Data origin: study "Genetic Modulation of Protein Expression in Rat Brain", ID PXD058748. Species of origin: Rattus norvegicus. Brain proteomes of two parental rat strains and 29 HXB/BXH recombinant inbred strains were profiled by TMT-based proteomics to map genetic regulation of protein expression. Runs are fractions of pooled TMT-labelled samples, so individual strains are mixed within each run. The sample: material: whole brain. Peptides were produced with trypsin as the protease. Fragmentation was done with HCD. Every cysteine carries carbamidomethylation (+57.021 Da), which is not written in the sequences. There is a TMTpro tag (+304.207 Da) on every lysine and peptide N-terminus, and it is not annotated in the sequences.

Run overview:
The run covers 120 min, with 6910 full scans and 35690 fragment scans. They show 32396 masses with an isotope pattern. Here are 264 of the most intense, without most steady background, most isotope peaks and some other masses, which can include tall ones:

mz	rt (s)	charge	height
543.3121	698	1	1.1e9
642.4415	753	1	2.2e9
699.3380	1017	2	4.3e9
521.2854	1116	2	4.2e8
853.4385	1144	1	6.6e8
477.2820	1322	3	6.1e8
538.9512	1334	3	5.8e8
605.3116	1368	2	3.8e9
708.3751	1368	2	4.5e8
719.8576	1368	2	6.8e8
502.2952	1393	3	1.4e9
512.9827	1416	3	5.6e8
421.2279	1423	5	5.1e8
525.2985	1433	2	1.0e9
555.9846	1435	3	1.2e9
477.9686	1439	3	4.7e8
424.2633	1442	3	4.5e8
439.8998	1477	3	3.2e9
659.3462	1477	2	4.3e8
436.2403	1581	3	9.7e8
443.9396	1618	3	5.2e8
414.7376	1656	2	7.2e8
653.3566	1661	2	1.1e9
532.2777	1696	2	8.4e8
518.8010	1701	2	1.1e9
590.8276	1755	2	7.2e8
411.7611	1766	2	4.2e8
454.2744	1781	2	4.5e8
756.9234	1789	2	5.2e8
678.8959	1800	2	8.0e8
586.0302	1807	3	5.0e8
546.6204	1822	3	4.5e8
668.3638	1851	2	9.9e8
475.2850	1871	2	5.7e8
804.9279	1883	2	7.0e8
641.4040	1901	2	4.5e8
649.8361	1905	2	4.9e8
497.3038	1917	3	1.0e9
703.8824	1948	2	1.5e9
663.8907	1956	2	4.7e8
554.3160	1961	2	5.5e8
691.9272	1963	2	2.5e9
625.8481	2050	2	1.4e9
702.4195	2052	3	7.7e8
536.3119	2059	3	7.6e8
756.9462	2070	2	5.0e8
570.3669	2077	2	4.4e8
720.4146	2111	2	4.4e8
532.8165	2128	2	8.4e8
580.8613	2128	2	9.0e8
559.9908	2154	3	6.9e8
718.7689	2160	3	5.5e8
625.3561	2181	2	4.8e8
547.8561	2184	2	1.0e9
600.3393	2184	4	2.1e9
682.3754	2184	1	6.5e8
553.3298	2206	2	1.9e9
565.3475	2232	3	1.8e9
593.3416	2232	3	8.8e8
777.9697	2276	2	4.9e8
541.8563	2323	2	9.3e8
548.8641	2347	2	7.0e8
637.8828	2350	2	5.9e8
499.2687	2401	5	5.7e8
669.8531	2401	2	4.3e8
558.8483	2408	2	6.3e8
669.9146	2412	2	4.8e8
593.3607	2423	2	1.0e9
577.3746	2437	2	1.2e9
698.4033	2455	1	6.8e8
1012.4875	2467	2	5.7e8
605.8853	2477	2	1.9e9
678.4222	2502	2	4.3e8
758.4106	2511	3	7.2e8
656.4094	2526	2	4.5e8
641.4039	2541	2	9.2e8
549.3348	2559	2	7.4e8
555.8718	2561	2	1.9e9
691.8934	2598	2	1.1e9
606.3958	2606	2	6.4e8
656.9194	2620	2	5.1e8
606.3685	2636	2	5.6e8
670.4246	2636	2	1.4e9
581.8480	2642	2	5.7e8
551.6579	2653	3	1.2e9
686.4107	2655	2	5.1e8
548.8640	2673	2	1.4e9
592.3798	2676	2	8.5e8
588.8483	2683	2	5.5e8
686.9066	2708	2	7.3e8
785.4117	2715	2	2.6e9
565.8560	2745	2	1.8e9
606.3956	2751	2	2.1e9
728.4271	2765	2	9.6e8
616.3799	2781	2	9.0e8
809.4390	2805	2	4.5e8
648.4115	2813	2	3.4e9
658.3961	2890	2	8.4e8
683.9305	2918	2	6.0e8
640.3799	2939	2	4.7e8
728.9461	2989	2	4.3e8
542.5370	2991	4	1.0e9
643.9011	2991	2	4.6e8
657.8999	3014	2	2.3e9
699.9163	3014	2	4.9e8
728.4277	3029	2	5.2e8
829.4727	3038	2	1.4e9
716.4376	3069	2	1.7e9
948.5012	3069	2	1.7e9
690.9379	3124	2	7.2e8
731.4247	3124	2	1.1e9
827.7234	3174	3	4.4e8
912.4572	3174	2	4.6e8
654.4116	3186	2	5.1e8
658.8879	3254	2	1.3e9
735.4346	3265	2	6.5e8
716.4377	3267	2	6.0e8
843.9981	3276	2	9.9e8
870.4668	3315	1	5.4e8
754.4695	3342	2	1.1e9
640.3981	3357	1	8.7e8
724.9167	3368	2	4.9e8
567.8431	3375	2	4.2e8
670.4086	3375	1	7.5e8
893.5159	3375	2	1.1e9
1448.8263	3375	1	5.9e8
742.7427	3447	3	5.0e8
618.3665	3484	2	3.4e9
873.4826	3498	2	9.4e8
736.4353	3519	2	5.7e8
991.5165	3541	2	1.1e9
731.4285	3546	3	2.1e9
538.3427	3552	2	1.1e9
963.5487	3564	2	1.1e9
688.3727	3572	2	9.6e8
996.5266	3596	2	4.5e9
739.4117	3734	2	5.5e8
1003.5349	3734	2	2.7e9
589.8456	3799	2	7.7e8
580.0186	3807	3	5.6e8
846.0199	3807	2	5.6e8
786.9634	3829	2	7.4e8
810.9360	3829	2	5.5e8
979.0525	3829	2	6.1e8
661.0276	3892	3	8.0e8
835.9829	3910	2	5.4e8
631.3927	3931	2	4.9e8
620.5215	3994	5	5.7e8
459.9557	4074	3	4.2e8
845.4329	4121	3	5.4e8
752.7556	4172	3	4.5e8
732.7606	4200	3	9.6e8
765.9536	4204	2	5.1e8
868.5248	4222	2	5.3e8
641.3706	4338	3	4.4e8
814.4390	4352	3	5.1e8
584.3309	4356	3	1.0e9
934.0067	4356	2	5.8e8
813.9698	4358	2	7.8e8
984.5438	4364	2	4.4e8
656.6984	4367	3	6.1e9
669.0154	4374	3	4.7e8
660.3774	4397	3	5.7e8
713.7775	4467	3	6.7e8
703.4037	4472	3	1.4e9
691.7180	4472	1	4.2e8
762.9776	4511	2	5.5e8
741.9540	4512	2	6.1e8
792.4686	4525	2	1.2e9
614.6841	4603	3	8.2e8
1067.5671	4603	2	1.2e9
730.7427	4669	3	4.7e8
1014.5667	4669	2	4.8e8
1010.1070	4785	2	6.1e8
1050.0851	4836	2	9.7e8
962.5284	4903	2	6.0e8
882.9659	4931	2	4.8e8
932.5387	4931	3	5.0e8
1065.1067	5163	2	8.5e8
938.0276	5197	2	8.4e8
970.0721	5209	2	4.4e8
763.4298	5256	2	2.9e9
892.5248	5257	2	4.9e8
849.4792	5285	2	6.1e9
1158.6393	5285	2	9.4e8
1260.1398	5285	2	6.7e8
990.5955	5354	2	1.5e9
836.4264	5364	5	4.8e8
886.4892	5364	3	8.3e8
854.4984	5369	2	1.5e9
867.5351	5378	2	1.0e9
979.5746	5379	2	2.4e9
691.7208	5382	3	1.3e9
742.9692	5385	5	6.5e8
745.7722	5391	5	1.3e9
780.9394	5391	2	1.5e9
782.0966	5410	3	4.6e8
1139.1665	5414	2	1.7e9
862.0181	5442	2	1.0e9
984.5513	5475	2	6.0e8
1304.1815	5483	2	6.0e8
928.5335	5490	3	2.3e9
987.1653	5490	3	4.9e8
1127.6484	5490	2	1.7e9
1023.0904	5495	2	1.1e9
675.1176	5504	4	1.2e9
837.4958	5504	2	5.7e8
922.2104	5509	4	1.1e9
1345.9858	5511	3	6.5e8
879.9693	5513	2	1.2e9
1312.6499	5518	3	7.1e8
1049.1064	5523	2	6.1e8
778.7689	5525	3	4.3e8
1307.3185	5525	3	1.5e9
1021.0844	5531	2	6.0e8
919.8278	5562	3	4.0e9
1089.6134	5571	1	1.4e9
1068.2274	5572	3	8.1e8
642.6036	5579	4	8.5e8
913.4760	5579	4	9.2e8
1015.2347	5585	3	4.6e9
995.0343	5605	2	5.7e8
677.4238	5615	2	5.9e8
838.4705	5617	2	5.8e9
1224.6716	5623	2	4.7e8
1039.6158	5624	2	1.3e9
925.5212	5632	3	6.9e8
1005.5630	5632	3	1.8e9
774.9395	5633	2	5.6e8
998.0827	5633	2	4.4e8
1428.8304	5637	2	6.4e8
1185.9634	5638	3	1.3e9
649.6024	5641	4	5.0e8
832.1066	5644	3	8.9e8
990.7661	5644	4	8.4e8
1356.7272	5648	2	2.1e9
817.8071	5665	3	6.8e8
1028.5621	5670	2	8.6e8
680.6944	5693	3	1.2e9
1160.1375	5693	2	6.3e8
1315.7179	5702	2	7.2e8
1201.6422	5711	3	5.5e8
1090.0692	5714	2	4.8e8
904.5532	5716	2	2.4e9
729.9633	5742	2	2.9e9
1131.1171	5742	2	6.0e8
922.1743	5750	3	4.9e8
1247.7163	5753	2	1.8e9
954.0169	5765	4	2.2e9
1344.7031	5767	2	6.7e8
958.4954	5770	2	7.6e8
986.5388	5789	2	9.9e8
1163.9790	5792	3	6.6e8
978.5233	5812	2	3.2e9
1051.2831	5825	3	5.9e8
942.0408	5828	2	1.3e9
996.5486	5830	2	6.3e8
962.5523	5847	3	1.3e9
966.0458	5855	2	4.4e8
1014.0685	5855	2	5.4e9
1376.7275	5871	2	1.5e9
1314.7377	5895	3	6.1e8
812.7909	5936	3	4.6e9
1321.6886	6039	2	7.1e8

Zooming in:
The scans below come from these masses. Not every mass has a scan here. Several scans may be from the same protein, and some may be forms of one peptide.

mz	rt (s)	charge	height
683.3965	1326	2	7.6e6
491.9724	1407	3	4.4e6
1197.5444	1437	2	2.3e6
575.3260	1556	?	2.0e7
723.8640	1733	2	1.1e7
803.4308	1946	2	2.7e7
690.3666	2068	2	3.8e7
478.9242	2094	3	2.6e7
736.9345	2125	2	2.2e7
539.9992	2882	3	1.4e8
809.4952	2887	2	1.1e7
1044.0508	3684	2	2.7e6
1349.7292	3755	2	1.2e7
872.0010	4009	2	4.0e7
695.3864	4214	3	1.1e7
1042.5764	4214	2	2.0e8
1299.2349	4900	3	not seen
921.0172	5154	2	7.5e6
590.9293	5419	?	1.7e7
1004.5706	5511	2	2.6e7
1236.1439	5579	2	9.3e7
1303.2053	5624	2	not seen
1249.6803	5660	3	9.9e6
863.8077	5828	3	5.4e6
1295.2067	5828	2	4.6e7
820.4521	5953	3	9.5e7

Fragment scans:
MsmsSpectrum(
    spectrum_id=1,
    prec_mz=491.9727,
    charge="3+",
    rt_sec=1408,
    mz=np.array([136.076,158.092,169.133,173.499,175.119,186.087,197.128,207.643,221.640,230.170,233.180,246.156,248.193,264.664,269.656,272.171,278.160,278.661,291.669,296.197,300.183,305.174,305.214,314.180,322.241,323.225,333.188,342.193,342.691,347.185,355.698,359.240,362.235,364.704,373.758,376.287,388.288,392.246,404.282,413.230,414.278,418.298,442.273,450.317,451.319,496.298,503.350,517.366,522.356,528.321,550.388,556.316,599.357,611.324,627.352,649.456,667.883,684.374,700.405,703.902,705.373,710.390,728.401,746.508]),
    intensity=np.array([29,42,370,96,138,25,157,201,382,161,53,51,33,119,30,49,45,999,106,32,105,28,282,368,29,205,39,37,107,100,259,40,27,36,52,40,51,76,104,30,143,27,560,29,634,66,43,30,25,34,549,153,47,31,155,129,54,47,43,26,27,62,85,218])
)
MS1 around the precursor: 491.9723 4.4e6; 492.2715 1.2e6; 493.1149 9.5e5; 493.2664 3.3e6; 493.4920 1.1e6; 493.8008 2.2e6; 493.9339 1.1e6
ID: HNATPVVK
Match confidence: 99%
Marked peaks:
int NA-CO: 158.092
int PV-CO: 169.133
int NA: 186.087
int PV: 197.128
b1^2+: 221.640
b2-H2O^2+: 269.656
b2^2+: 278.661
int PVV: 296.197
b3-H2O^2+: 305.174
whole tag: 305.214
b3^2+: 314.180
b4-H2O^2+: 355.698
b4^2+: 364.704
y4^2+: 373.758
b5^2+: 413.230
a1: 414.278
b1: 442.273
y1: 451.319
a2: 528.321
y2: 550.388
b2: 556.316
a3: 599.357
b3: 627.352
y3: 649.456
a4: 700.405
b4-H2O: 710.390
b4: 728.401
y4: 746.508

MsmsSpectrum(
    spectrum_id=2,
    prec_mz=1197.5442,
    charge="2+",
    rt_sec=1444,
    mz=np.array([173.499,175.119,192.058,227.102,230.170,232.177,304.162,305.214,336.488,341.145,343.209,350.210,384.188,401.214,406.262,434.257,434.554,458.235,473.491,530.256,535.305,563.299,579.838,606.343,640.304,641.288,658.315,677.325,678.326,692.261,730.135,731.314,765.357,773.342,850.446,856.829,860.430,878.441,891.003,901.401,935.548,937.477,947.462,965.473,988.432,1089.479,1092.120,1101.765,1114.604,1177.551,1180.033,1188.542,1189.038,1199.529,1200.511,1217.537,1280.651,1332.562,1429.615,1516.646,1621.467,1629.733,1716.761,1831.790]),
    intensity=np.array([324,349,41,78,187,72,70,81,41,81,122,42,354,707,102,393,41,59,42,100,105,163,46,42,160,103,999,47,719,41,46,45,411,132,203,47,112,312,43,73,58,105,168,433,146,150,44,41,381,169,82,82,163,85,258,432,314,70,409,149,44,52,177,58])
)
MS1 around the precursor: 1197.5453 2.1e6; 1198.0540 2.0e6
ID: EEDSLSPDQTSQDQEPER
Match confidence: 99%
Marked peaks:
y1: 175.119
int EP: 227.102
y2: 304.162
whole tag: 305.214
int PDQ: 341.145
y3-NH3: 384.188
y3: 401.214
a1: 406.262
b1: 434.257
y4: 530.256
a2: 535.305
b2: 563.299
y5-H2O: 640.304
y5-NH3: 641.288
y5: 658.315
b3: 678.326
b4: 765.357
y6: 773.342
a5: 850.446
b5-H2O: 860.430
b5: 878.441
y7: 901.401
a6: 937.477
b6-H2O: 947.462
b6: 965.473
y8: 988.432
y9: 1089.479
b8: 1177.551
precursor-H2O^2+: 1188.542
precursor-NH3^2+: 1189.038
y10-H2O: 1199.529
y10-NH3: 1200.511
y10: 1217.537
y11: 1332.562
y12: 1429.615
y13: 1516.646
y14: 1629.733
y15: 1716.761
y16: 1831.790

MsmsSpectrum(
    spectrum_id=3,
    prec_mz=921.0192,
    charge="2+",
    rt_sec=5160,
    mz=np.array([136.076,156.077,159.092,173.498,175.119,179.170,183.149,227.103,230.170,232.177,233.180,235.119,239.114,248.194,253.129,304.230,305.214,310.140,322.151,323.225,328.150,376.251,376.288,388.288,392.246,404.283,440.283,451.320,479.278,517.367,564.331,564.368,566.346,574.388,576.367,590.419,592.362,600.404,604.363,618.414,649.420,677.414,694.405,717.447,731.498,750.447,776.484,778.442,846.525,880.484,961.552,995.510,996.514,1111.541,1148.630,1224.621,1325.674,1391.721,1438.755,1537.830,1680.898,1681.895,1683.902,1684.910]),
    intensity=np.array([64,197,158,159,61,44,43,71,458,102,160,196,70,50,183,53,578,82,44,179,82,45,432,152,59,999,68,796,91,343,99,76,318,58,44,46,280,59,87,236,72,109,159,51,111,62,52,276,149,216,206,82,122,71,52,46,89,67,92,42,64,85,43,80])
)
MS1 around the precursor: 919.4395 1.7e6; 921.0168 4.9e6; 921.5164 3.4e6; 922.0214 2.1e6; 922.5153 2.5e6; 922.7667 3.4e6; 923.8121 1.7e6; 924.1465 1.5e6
ID: VLTLDDWQDK
Match confidence: 99%
Marked peaks:
imm. W: 159.092
whole tag: 305.214
a1: 376.288
b1: 404.283
y1: 451.320
b2: 517.367
y2: 566.346
a3: 590.419
b3-H2O: 600.404
b3: 618.414
y3: 694.405
b4: 731.498
b5: 846.525
y4: 880.484
b6: 961.552
y5: 995.510

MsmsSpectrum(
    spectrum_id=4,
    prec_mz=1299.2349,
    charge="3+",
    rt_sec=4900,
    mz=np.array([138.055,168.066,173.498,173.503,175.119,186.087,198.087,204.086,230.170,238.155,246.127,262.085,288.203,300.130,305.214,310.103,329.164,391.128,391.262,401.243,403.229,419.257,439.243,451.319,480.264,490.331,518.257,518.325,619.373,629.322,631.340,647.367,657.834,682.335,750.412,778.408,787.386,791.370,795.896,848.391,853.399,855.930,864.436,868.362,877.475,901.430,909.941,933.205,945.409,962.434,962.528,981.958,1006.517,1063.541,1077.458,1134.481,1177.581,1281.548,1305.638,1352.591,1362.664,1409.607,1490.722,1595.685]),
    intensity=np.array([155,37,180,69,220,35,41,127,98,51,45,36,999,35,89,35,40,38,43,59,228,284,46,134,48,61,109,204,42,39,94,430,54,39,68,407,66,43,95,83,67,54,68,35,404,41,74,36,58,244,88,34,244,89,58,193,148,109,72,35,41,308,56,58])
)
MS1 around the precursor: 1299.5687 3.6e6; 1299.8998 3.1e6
ID: NVEMVEGNQGQM(+15.99)CINM(+15.99)EWGAFGDNGCLDDIR
Match confidence: 99%
Marked peaks:
y1: 175.119
int QG: 186.087
int NM(+15.99): 262.085
y2: 288.203
int GNQ: 300.130
whole tag: 305.214
int NM(+15.99)E: 391.128
a1: 391.262
y3: 403.229
b1: 419.257
a2: 490.331
y4: 518.257
b2: 518.325
a3: 619.373
y5: 631.340
b3: 647.367
a4: 750.412
b4: 778.408
y6: 791.370
y7: 848.391
b5: 877.475
y8-NH3: 945.409
y8: 962.434
b6: 1006.517
b7: 1063.541
y9: 1077.458
y10: 1134.481
b8: 1177.581
y11: 1281.548
b9: 1305.638
y12: 1352.591
b10: 1362.664
y13: 1409.607
b11: 1490.722
y14: 1595.685

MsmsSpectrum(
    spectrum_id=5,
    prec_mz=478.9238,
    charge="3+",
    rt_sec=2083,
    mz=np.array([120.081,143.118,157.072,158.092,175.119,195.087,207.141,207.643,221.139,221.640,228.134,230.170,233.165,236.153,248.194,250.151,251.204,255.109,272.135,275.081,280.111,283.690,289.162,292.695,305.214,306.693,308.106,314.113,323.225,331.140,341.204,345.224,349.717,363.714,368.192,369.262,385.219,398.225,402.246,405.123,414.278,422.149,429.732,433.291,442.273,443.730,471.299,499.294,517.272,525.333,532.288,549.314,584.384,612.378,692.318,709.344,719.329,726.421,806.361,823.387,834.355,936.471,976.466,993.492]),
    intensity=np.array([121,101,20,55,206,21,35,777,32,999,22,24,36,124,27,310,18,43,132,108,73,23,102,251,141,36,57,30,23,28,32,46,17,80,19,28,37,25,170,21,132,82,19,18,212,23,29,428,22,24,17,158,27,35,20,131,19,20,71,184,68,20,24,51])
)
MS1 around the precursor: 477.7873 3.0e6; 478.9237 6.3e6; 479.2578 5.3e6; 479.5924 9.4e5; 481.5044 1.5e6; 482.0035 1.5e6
ID: HGINCFINR
Match confidence: 99%
Marked peaks:
imm. F: 120.081
y1-NH3: 158.092
y1: 175.119
b1^2+: 221.640
int IN: 228.134
b2^2+: 250.151
y2-NH3: 272.135
int NC: 275.081
int CF-CO: 280.111
y2: 289.162
whole tag: 305.214
b3^2+: 306.693
int CF: 308.106
b4^2+: 363.714
y3-NH3: 385.219
y3: 402.246
a1: 414.278
int NCF: 422.149
b1: 442.273
b5^2+: 443.730
a2: 471.299
b2: 499.294
y4-NH3: 532.288
y4: 549.314
a3: 584.384
b3: 612.378
y5-NH3: 692.318
y5: 709.344
b4: 726.421
y6-NH3: 806.361
y6: 823.387
y7: 936.471
y8-NH3: 976.466
y8: 993.492

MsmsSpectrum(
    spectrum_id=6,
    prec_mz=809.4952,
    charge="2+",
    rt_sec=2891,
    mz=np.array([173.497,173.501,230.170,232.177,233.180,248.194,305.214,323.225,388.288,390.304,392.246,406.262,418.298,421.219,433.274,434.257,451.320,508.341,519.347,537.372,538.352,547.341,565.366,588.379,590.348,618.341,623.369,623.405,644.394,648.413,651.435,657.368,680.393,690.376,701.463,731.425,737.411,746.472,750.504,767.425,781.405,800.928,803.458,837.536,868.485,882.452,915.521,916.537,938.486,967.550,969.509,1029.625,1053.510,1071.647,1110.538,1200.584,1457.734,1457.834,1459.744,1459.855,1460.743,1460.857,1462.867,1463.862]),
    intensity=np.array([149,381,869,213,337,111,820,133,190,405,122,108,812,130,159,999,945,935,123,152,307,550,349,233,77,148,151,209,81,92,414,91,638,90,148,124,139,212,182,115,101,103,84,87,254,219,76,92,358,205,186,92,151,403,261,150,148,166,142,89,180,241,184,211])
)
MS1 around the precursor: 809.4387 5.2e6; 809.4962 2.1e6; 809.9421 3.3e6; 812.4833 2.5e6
ID: EIPSHVLSK
Match confidence: 99%
Marked peaks:
whole tag: 305.214
a1: 406.262
int PSHV: 421.219
b1: 434.257
y1: 451.320
a2: 519.347
y2: 538.352
b2: 547.341
b3: 644.394
y3: 651.435
b4: 731.425
y4: 750.504
b5: 868.485
b6: 967.550
y7: 1071.647
Likely also present: LFDSNNDGK, charge 2, m/z 809.44; its peaks: y2 508.341, b2 565.366, y3 623.369, b3 680.393, y4 737.411, b4 767.425, y6 938.486, y7 1053.510, b7 1110.538, y8 1200.584

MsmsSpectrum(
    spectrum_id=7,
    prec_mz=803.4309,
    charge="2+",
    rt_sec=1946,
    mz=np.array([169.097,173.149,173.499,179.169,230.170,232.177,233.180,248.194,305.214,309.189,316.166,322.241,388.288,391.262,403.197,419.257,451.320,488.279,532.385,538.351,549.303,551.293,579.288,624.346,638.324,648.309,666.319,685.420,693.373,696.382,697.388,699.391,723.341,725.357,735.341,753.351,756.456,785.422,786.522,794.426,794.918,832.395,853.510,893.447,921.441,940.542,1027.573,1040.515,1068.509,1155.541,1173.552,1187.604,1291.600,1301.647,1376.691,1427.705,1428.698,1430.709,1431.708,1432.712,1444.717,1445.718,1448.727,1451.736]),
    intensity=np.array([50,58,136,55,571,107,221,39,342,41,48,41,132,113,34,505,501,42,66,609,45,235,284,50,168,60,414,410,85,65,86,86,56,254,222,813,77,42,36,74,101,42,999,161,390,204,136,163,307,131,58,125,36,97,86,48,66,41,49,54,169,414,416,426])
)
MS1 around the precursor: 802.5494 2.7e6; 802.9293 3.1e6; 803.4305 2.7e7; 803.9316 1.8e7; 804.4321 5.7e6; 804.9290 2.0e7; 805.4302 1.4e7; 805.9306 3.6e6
ID: NCSSPAFSK
Match confidence: 99%
Marked peaks:
int PA: 169.097
whole tag: 305.214
int PAF: 316.166
a1: 391.262
int SPAF: 403.197
b1: 419.257
y1: 451.320
y2: 538.351
a2: 551.293
b2: 579.288
a3: 638.324
b3-H2O: 648.309
b3: 666.319
y3: 685.420
a4: 725.357
b4-H2O: 735.341
b4: 753.351
y4: 756.456
precursor-H2O^2+: 794.426
precursor-NH3^2+: 794.918
b5-H2O: 832.395
y5: 853.510
a6: 893.447
b6: 921.441
y6: 940.542
y7: 1027.573
a7: 1040.515
b7: 1068.509
b8: 1155.541
y8: 1187.604

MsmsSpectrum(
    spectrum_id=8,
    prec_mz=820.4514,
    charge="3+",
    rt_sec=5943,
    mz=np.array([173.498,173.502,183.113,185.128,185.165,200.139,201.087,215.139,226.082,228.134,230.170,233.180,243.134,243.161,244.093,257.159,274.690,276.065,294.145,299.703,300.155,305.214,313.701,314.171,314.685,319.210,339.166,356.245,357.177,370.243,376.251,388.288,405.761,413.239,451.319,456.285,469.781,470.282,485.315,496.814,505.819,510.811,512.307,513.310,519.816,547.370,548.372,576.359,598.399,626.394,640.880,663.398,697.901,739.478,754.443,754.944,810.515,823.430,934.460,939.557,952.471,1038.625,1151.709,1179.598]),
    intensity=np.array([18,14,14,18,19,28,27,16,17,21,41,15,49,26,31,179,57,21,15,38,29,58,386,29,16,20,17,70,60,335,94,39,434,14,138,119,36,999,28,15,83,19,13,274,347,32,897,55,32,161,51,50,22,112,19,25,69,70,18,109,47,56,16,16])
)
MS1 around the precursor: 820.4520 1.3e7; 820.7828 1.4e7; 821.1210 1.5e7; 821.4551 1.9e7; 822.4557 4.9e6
ID: AHLLAEVIENLECDPK
Match confidence: 99%
Marked peaks:
int LA: 185.128
int NL-CO: 200.139
int AE: 201.087
int IE-CO: 215.139
int EN-H2O: 226.082
int NL: 228.134
int IE: 243.134
int EN: 244.093
b2^2+: 257.159
y2^2+: 274.690
int CD: 276.065
int AEV: 300.155
whole tag: 305.214
b3^2+: 313.701
int LAE: 314.171
int IEN-H2O: 339.166
int IEN: 357.177
b4^2+: 370.243
b1: 376.251
b5^2+: 405.761
int LAEV: 413.239
y1: 451.319
b6^2+: 470.282
a2: 485.315
b7-H2O^2+: 510.811
b2: 513.310
b7^2+: 519.816
y2: 548.372
b8^2+: 576.359
a3: 598.399
b3: 626.394
b9^2+: 640.880
y3: 663.398
b10^2+: 697.901
b4: 739.478
b11^2+: 754.443
b11^2+ isotope: 754.944
b5: 810.515
y4: 823.430
y5-H2O: 934.460
b6: 939.557
y5: 952.471
b7: 1038.625
b8: 1151.709
y7: 1179.598

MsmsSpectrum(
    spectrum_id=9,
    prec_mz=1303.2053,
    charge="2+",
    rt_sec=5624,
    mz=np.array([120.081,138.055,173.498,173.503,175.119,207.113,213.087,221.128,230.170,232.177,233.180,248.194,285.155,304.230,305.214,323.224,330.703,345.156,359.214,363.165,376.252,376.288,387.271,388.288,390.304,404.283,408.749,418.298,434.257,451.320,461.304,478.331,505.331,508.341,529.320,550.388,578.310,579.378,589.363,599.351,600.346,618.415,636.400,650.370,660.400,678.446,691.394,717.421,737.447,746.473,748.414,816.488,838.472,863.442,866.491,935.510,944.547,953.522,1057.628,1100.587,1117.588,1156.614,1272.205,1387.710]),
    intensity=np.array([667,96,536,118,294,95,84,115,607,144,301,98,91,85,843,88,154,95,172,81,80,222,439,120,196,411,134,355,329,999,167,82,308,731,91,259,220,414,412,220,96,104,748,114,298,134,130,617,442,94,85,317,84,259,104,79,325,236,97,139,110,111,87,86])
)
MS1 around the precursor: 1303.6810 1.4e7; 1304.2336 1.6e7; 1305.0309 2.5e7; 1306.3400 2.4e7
ID: EGSIGDM(+15.99)AVLGITESFQVK
Match confidence: 90%
Marked peaks:
imm. F: 120.081
whole tag: 305.214
b1: 434.257
y1: 451.320
y2: 550.388
b3: 578.310
y3: 678.446
b4: 691.394
b5: 748.414
b6: 863.442
Likely also present: LSLQNCSLTEAGCGVLPDVLR, charge 2, m/z 1303.68; its peaks: y1 175.119, y3 387.271, b2 505.331, y5 599.351, b3 618.415, b4 746.473, y11 1156.614

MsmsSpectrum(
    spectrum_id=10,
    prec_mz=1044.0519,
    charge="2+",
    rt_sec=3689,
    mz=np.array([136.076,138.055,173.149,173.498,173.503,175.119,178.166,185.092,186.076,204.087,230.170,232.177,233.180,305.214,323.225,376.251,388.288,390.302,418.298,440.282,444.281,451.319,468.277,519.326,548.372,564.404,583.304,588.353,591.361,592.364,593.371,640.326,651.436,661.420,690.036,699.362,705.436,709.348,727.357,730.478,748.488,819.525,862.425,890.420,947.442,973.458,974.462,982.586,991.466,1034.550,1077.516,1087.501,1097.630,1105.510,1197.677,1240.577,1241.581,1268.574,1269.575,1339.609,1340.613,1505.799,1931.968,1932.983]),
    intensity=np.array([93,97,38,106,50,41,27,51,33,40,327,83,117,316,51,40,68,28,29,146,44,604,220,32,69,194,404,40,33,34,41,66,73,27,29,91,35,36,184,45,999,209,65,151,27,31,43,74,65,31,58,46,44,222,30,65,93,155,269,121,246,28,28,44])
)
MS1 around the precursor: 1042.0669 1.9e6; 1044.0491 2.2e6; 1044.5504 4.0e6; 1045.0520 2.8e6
ID: YDGSYTNYAPSLK
Match confidence: 99%
Marked peaks:
imm. Y: 136.076
int PS: 185.092
whole tag: 305.214
a1: 440.282
y1: 451.319
b1: 468.277
y2: 564.404
b2: 583.304
b3: 640.326
y3: 651.436
a4: 699.362
b4-H2O: 709.348
b4: 727.357
y4-H2O: 730.478
y4: 748.488
y5: 819.525
a5: 862.425
b5: 890.420
b6-H2O: 973.458
y6: 982.586
b6: 991.466
a7: 1077.516
b7-H2O: 1087.501
b7: 1105.510
y8: 1197.677
a8: 1240.577
a8 isotope: 1241.581
b8: 1268.574
b9: 1339.609

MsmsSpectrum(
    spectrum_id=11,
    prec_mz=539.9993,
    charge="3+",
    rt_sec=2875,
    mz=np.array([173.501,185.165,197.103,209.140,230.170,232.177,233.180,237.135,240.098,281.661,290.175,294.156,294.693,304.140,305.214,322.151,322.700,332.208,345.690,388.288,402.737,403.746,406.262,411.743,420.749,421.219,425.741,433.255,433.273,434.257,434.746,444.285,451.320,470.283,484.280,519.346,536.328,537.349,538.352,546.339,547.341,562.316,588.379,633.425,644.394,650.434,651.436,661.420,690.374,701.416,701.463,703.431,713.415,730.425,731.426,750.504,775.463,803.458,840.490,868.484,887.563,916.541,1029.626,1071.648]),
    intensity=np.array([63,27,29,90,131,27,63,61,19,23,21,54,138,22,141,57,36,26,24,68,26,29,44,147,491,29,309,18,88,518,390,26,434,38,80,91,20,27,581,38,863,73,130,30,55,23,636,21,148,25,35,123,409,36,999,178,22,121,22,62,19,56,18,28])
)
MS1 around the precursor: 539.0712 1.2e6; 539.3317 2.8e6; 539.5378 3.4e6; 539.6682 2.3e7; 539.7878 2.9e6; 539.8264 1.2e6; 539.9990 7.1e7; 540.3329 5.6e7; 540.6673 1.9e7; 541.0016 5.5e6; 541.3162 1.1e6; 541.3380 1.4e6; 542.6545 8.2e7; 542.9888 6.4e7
Same neutral mass as scan 6, at another charge and at about the same time. The peaks in common include scan 6's b3, b4, b5, y1, y2, y3, y4 and y7.
ID: EIPSHVLSK
Match confidence: 99%
Marked peaks:
int HV-CO: 209.140
int HV: 237.135
int PSH-H2O: 304.140
whole tag: 305.214
int PSH: 322.151
a1: 406.262
int PSHV: 421.219
b5-H2O^2+: 425.741
b1: 434.257
b5^2+: 434.746
y5^2+: 444.285
y1: 451.320
b6^2+: 484.280
a2: 519.346
y7^2+: 536.328
y2: 538.352
b2: 547.341
y3-H2O: 633.425
b3: 644.394
y3: 651.436
a4: 703.431
b4-H2O: 713.415
b4: 731.426
y4: 750.504
a5: 840.490
b5: 868.484
y5: 887.563
y7: 1071.648

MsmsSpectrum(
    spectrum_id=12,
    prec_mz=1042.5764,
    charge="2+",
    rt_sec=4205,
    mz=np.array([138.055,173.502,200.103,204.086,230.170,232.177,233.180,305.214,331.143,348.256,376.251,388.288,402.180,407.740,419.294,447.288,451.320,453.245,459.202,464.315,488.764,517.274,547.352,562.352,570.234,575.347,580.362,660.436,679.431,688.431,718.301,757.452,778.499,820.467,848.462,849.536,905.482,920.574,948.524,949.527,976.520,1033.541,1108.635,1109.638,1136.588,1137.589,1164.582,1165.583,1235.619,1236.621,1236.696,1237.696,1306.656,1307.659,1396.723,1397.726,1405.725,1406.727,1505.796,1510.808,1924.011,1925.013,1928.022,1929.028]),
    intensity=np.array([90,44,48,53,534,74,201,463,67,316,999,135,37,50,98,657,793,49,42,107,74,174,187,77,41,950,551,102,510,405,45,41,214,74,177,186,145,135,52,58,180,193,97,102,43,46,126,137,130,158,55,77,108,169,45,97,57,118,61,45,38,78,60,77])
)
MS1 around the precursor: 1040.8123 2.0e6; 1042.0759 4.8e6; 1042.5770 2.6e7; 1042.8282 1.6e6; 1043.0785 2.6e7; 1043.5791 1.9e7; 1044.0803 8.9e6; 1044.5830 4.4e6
ID: AAQLCGAGMAAVVEK
Match confidence: 99%
Marked peaks:
int AQ: 200.103
whole tag: 305.214
int LCG: 331.143
a1: 348.256
b1: 376.251
int QLC: 402.180
a2: 419.294
b2: 447.288
y1: 451.320
int QLCG: 459.202
a3: 547.352
y2-H2O: 562.352
b3: 575.347
y2: 580.362
a4: 660.436
y3: 679.431
b4: 688.431
y4: 778.499
a5: 820.467
b5: 848.462
y5: 849.536
b6: 905.482
y6: 920.574
a7: 948.524
a7 isotope: 949.527
b7: 976.520
b8: 1033.541
y8: 1108.635
y8 isotope: 1109.638
a9: 1136.588
a9 isotope: 1137.589
b9: 1164.582
b9 isotope: 1165.583
b10: 1235.619
b10 isotope: 1236.621
y10: 1236.696
y10 isotope: 1237.696
b11: 1306.656
b11 isotope: 1307.659
y11: 1396.723
b12: 1405.725

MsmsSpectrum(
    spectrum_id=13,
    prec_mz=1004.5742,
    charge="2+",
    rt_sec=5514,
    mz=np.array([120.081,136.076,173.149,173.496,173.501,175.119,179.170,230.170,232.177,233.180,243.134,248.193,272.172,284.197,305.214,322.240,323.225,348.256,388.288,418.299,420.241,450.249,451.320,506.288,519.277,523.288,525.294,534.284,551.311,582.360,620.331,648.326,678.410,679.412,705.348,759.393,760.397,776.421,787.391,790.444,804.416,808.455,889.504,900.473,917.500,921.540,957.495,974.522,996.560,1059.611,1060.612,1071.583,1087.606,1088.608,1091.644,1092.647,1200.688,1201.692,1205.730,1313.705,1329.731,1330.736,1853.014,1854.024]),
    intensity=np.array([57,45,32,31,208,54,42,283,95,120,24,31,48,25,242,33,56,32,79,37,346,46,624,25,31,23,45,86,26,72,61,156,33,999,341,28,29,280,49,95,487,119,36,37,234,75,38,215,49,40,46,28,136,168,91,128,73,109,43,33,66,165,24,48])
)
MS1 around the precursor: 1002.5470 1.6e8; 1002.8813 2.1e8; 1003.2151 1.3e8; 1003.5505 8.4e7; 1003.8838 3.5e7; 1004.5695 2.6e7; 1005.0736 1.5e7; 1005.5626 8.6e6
ID: DNNGVIGLLEPMK
Match confidence: 99%
Marked peaks:
int LE: 243.134
int IGL: 284.197
whole tag: 305.214
b1: 420.241
y1: 451.320
a2: 506.288
b2: 534.284
y2: 582.360
a3: 620.331
b3: 648.326
y3: 679.412
b4: 705.348
a5: 776.421
b5-NH3: 787.391
y4-H2O: 790.444
b5: 804.416
y4: 808.455
a6: 889.504
b6-NH3: 900.473
b6: 917.500
y5: 921.540
b7-NH3: 957.495
b7: 974.522
a8: 1059.611
a8 isotope: 1060.612
b8: 1087.606
b8 isotope: 1088.608
y7: 1091.644
b9: 1200.688
b10: 1329.731

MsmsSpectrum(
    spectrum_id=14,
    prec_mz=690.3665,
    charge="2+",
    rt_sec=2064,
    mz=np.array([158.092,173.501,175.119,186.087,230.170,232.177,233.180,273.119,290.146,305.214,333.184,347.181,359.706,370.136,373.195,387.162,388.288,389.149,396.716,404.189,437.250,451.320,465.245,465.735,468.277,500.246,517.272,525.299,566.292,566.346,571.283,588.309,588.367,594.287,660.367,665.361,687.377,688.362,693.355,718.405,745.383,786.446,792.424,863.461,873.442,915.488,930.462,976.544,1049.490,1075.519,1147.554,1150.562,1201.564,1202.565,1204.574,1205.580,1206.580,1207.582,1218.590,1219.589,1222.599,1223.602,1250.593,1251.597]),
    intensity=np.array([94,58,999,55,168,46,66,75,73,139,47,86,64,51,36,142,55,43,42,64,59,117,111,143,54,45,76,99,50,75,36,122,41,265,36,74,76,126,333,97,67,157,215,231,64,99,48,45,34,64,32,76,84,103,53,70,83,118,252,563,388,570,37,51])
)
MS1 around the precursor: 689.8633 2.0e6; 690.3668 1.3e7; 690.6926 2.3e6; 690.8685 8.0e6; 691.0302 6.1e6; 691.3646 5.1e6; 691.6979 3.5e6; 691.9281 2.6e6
ID: CEVVALNDR
Match confidence: 99%
Marked peaks:
y1-NH3: 158.092
y1: 175.119
y2-NH3: 273.119
y2: 290.146
whole tag: 305.214
y3-NH3: 387.162
y3: 404.189
a1: 437.250
b1: 465.245
y4-NH3: 500.246
y4: 517.272
a2: 566.292
y5-NH3: 571.283
y5: 588.309
b2: 594.287
a3: 665.361
y6: 687.377
b3: 693.355
y7: 786.446
b4: 792.424
b5: 863.461
y8: 915.488
b6: 976.544

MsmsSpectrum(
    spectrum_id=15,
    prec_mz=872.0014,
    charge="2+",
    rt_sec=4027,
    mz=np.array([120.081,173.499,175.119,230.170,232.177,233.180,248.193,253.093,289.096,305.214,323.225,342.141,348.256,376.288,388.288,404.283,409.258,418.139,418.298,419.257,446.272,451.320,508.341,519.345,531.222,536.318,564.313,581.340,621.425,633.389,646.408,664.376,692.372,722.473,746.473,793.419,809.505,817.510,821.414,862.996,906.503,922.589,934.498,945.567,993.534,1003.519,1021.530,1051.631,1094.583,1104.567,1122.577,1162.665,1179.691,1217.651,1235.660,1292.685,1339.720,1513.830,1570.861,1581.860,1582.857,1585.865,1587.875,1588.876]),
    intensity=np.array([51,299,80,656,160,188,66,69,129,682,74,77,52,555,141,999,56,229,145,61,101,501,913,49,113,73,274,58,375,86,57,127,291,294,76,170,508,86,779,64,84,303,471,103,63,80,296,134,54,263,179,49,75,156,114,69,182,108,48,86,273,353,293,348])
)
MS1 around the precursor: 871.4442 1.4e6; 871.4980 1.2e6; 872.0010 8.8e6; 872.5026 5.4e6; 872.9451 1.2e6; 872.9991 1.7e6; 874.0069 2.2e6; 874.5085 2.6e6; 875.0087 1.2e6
ID: VCQELSTLGK
Match confidence: 99%
Marked peaks:
int CQ: 289.096
whole tag: 305.214
a1: 376.288
b1: 404.283
int CQE: 418.139
y1: 451.320
y2: 508.341
int CQEL: 531.222
a2: 536.318
b2: 564.313
y8-H2O^2+: 581.340
y3: 621.425
a3: 664.376
b3: 692.372
y4: 722.473
a4: 793.419
y5: 809.505
b4: 821.414
precursor-H2O^2+: 862.996
a5: 906.503
y6: 922.589
b5: 934.498
a6: 993.534
b6-H2O: 1003.519
b6: 1021.530
y7: 1051.631
a7: 1094.583
b7-H2O: 1104.567
b7: 1122.577
y8-NH3: 1162.665
y8: 1179.691
b8-H2O: 1217.651
b8: 1235.660
b9: 1292.685
y9: 1339.720

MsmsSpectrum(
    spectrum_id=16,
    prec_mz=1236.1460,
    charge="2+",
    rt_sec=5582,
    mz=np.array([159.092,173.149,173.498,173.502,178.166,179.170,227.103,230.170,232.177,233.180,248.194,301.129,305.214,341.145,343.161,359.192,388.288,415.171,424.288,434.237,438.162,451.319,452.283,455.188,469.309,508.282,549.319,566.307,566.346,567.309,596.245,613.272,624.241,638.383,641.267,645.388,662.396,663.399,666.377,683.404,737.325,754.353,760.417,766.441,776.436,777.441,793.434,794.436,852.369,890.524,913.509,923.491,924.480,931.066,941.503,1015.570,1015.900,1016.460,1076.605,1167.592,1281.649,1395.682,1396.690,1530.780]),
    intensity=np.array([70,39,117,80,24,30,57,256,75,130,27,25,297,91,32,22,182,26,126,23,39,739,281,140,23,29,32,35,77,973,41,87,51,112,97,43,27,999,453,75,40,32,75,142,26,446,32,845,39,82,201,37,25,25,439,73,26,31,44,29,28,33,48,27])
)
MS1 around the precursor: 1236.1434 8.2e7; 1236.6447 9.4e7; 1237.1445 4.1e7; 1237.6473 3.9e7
ID: FDVQFPENNWINPDK
Match confidence: 99%
Marked peaks:
imm. W: 159.092
int PE: 227.103
int NW: 301.129
whole tag: 305.214
int PEN: 341.145
int DVQ: 343.161
int NNW: 415.171
a1: 424.288
y1: 451.319
b1: 452.283
int PENN: 455.188
y2-NH3: 549.319
y2: 566.346
b2: 567.309
a3: 638.383
int PENNW: 641.267
y3-H2O: 645.388
y3: 663.399
b3: 666.377
int PENNWI: 754.353
y4-NH3: 760.417
a4: 766.441
y4: 777.441
b4: 794.436
y5: 890.524
a5: 913.509
b5-H2O: 923.491
b5-NH3: 924.480
b5: 941.503
y6: 1076.605
b7: 1167.592
b8: 1281.649
b9: 1395.682
b9 isotope: 1396.690
y10: 1530.780

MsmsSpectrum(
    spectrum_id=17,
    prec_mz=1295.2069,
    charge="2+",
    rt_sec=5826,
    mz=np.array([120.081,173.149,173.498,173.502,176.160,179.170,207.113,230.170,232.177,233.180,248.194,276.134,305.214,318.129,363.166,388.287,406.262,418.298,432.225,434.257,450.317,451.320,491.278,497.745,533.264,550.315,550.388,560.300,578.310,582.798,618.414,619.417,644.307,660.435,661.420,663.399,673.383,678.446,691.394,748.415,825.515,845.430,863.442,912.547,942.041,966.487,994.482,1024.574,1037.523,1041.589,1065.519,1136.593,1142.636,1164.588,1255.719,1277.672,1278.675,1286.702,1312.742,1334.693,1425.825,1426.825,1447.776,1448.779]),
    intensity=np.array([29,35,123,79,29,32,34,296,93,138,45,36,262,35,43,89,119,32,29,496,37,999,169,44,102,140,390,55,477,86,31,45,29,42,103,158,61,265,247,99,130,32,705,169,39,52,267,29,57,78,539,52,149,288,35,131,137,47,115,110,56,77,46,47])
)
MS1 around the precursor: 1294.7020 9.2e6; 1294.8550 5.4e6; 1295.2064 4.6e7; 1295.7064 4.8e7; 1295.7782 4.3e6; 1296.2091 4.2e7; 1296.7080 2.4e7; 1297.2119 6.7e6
Against scan 9, the neutral mass is about 16.00 Da lighter. The peaks in common include scan 9's b1, b3, b4, b5, b6, y1, y2 and y3.
ID: EGSIGDMAVLGITESFQVK
Match confidence: 99%
Marked peaks:
imm. F: 120.081
int FQ: 276.134
whole tag: 305.214
int TES: 318.129
int SFQ: 363.166
a1: 406.262
b1: 434.257
y1: 451.320
b2: 491.278
a3: 550.315
y2: 550.388
b3-H2O: 560.300
b3: 578.310
y3-H2O: 660.435
y3-NH3: 661.420
a4: 663.399
b4-H2O: 673.383
y3: 678.446
b4: 691.394
b5: 748.415
y4: 825.515
b6-H2O: 845.430
b6: 863.442
y5: 912.547
a7: 966.487
b7: 994.482
a8: 1037.523
y6: 1041.589
b8: 1065.519
a9: 1136.593
y7: 1142.636
b9: 1164.588
y8: 1255.719
b10: 1277.672
b10 isotope: 1278.675
precursor-NH3^2+: 1286.702
y9: 1312.742
b11: 1334.693
y10: 1425.825
y10 isotope: 1426.825
b12: 1447.776
b12 isotope: 1448.779

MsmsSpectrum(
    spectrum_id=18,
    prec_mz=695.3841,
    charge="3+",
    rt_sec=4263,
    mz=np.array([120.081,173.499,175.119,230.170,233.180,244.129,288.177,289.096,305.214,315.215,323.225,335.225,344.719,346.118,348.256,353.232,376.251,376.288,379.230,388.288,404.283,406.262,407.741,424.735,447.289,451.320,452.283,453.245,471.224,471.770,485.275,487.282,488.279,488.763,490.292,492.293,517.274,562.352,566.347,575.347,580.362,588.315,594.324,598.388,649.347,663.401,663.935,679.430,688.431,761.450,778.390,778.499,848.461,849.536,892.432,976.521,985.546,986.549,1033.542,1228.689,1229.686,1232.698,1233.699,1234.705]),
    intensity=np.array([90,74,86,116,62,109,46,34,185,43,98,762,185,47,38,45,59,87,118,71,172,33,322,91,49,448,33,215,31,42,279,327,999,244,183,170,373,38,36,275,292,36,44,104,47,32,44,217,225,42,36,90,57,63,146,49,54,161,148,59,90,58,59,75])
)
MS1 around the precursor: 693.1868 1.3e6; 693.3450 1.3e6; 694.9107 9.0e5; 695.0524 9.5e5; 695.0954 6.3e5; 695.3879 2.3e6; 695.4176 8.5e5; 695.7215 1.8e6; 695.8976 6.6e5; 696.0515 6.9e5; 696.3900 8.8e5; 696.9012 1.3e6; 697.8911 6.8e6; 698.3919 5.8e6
The same neutral mass as scan 12, in a different charge state. Shared peaks include scan 12's b5, b7, b8, y1, y2, y3, y4 and y5.
ID: AAQLCGAGMAAVVEK
Match confidence: 99%
Marked peaks:
int CGA: 289.096
whole tag: 305.214
int CGAG: 346.118
a1: 348.256
b1: 376.251
b2: 447.289
y1: 451.320
y2-H2O: 562.352
b3: 575.347
y2: 580.362
y3: 679.430
b4: 688.431
y4: 778.499
b5: 848.461
y5: 849.536
b7: 976.521
b8: 1033.542

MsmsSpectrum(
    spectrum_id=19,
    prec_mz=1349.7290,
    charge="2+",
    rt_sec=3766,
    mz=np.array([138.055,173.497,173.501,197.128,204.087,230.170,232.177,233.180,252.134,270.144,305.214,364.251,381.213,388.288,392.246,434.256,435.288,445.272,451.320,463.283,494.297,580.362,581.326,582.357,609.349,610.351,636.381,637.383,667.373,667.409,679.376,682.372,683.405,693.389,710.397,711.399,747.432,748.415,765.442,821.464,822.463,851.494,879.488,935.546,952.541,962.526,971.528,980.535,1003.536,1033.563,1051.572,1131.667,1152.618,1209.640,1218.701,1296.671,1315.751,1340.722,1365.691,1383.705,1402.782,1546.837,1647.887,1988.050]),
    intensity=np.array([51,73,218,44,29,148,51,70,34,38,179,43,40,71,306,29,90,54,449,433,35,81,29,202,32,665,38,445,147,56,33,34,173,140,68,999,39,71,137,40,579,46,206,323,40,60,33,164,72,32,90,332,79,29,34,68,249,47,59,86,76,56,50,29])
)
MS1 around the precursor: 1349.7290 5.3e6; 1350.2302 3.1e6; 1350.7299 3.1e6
ID: SAFTPATATGSSPSPVLGQGEK
Match confidence: 99%
Marked peaks:
int PV: 197.128
int TPA-H2O: 252.134
int TPA: 270.144
whole tag: 305.214
a1: 364.251
int PSPV: 381.213
b1: 392.246
a2: 435.288
b2-H2O: 445.272
y1: 451.320
b2: 463.283
int PSPVL: 494.297
y2: 580.362
a3: 582.357
b3: 610.351
y3: 637.383
a4: 683.405
b4-H2O: 693.389
b4: 711.399
y4-H2O: 747.432
y4-NH3: 748.415
y4: 765.442
y5: 822.463
a6: 851.494
b6: 879.488
y6: 935.546
a7: 952.541
b7-H2O: 962.526
b7: 980.535
b8-H2O: 1033.563
b8: 1051.572
y8: 1131.667
b9: 1152.618
b10: 1209.640
y9: 1218.701
b11: 1296.671
y10: 1315.751
precursor-H2O^2+: 1340.722
b12-H2O: 1365.691
b12: 1383.705
y11: 1402.782
y13: 1546.837
y14: 1647.887
y18: 1988.050

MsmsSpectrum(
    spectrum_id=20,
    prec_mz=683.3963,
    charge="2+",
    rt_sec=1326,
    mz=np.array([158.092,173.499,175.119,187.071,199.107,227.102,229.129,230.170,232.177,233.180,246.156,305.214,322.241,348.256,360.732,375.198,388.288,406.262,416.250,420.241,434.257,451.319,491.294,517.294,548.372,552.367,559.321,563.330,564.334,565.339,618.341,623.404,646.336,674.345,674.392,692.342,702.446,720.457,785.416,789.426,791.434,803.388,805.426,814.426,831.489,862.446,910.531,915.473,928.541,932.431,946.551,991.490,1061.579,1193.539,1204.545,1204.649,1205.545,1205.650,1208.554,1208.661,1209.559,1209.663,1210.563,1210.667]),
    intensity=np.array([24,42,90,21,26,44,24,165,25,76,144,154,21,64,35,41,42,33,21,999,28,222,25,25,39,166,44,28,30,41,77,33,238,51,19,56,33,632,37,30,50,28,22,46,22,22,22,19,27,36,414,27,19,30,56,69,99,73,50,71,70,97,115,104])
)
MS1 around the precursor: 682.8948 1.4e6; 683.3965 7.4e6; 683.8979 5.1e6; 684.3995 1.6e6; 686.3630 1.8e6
ID: DPEPATK
Match confidence: 99%
Marked peaks:
int PE-CO: 199.107
int PE: 227.102
whole tag: 305.214
y4^2+: 360.732
y5-H2O^2+: 416.250
b1: 420.241
y1: 451.319
b2: 517.294
y2: 552.367
a3: 618.341
y3: 623.404
b3: 646.336
precursor-H2O^2+: 674.392
y4-H2O: 702.446
y4: 720.457
b5: 814.426
y5-H2O: 831.489
b6: 915.473
y6-H2O: 928.541
y6: 946.551

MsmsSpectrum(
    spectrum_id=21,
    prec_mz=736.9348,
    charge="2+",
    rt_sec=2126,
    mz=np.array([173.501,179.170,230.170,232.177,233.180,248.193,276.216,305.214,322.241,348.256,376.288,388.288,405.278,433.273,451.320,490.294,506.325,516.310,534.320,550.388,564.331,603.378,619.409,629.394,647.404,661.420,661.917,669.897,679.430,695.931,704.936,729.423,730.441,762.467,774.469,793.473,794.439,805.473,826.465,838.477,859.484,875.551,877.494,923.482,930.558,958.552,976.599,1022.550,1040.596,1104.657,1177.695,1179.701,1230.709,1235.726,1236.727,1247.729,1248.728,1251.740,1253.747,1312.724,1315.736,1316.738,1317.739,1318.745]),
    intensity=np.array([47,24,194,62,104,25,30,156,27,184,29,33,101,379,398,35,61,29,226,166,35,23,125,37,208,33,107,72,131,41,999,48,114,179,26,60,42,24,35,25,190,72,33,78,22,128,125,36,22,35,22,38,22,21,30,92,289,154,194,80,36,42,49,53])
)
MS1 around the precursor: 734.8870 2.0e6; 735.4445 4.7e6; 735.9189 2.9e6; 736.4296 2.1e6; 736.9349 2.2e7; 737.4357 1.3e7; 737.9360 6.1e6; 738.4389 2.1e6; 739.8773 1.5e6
ID: QTLM(+15.99)EVK
Match confidence: 99%
Marked peaks:
whole tag: 305.214
a1: 405.278
b1: 433.273
y1: 451.320
a2: 506.325
b2-H2O: 516.310
b2: 534.320
y2: 550.388
a3: 619.409
b3-H2O: 629.394
b3: 647.404
y3-H2O: 661.420
y3: 679.430
precursor-CH4SO^2+: 704.936
b4-CH4SO: 730.441
y4-CH4SO: 762.467
b4: 794.439
y4: 826.465
b5-CH4SO: 859.484
y5-CH4SO: 875.551
b5: 923.482
b6-CH4SO: 958.552
y6-CH4SO: 976.599
b6: 1022.550
y6: 1040.596

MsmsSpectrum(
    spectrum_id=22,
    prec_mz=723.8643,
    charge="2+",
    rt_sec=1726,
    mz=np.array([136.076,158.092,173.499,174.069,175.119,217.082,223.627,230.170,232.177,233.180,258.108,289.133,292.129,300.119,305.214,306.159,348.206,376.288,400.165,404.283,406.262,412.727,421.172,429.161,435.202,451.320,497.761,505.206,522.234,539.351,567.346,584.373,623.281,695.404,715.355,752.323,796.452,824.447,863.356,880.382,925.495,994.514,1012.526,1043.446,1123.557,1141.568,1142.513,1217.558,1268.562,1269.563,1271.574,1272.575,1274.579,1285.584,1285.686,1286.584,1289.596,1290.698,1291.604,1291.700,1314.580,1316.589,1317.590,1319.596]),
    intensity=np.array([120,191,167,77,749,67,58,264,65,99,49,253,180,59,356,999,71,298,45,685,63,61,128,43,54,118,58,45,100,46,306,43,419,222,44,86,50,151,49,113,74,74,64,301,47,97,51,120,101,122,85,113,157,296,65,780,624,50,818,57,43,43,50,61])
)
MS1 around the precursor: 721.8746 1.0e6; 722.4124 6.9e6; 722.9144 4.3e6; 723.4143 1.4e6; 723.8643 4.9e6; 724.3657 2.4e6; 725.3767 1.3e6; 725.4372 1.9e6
ID: VYQETSEMR
Match confidence: 99%
Marked peaks:
imm. Y: 136.076
y1-NH3: 158.092
y1: 175.119
int SE: 217.082
int QE: 258.108
y2-NH3: 289.133
int YQ: 292.129
whole tag: 305.214
y2: 306.159
a1: 376.288
b1: 404.283
int YQE: 421.172
y3: 435.202
y4-NH3: 505.206
y4: 522.234
a2: 539.351
b2: 567.346
y5: 623.281
b3: 695.404
precursor-NH3^2+: 715.355
y6: 752.323
a4: 796.452
b4: 824.447
y7-NH3: 863.356
y7: 880.382
b5: 925.495
b6-H2O: 994.514
b6: 1012.526
y8: 1043.446
b7-H2O: 1123.557
b7: 1141.568

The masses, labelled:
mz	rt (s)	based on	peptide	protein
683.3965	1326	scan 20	DPEPATK	Arfgap3
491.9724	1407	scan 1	HNATPVVK	Grm2
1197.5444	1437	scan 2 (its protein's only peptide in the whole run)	EEDSLSPDQTSQDQEPER	Aven (rests on one peptide)
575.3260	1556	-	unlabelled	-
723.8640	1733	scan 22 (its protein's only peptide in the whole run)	VYQETSEMR	Mlf2 (rests on one peptide)
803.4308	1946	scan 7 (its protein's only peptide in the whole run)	NCSSPAFSK	Cpne1 (rests on one peptide)
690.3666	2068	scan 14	CEVVALNDR	Jam3
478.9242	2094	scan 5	HGINCFINR	Cct2
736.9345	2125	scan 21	QTLM(+15.99)EVK	Hk1
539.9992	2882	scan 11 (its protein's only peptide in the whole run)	EIPSHVLSK	Eloc (rests on one peptide)
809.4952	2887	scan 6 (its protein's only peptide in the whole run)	EIPSHVLSK	Eloc (rests on one peptide)
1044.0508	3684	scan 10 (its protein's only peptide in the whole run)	YDGSYTNYAPSLK	Ig-like domain-containing protein (A0ABK0LH71) (rests on one peptide)
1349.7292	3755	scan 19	SAFTPATATGSSPSPVLGQGEK	Itsn1
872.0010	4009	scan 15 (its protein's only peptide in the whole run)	VCQELSTLGK	Gc (rests on one peptide)
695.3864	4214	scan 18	AAQLCGAGMAAVVEK	Hk1
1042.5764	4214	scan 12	AAQLCGAGMAAVVEK	Hk1
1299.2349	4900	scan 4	NVEMVEGNQGQM(+15.99)CINM(+15.99)EWGAFGDNGCLDDIR	Hk1
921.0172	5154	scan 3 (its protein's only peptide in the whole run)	VLTLDDWQDK	Tpmt (rests on one peptide)
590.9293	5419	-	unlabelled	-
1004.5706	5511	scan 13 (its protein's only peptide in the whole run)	DNNGVIGLLEPMK	Rcc1 (rests on one peptide)
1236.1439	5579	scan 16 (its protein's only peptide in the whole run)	FDVQFPENNWINPDK	Dnaja2 (rests on one peptide)
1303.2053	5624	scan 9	EGSIGDM(+15.99)AVLGITESFQVK	Cct2
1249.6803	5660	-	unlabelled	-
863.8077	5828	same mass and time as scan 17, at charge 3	EGSIGDMAVLGITESFQVK	Cct2
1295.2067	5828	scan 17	EGSIGDMAVLGITESFQVK	Cct2
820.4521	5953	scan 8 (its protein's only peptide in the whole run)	AHLLAEVIENLECDPK	Dcps (rests on one peptide)

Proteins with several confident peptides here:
- Scans 4, 12, 18 and 21: 3 peptides of Hexokinase-1 (Hk1, P05708). These scans cover residues 482-488, 692-722 and 830-844 of its 918 residues.
- Scans 5, 9 and 17: 2 peptides of T-complex protein 1 subunit beta (Cct2, Q5XIM9). These scans cover residues 285-293 and 482-500 of its 535 residues.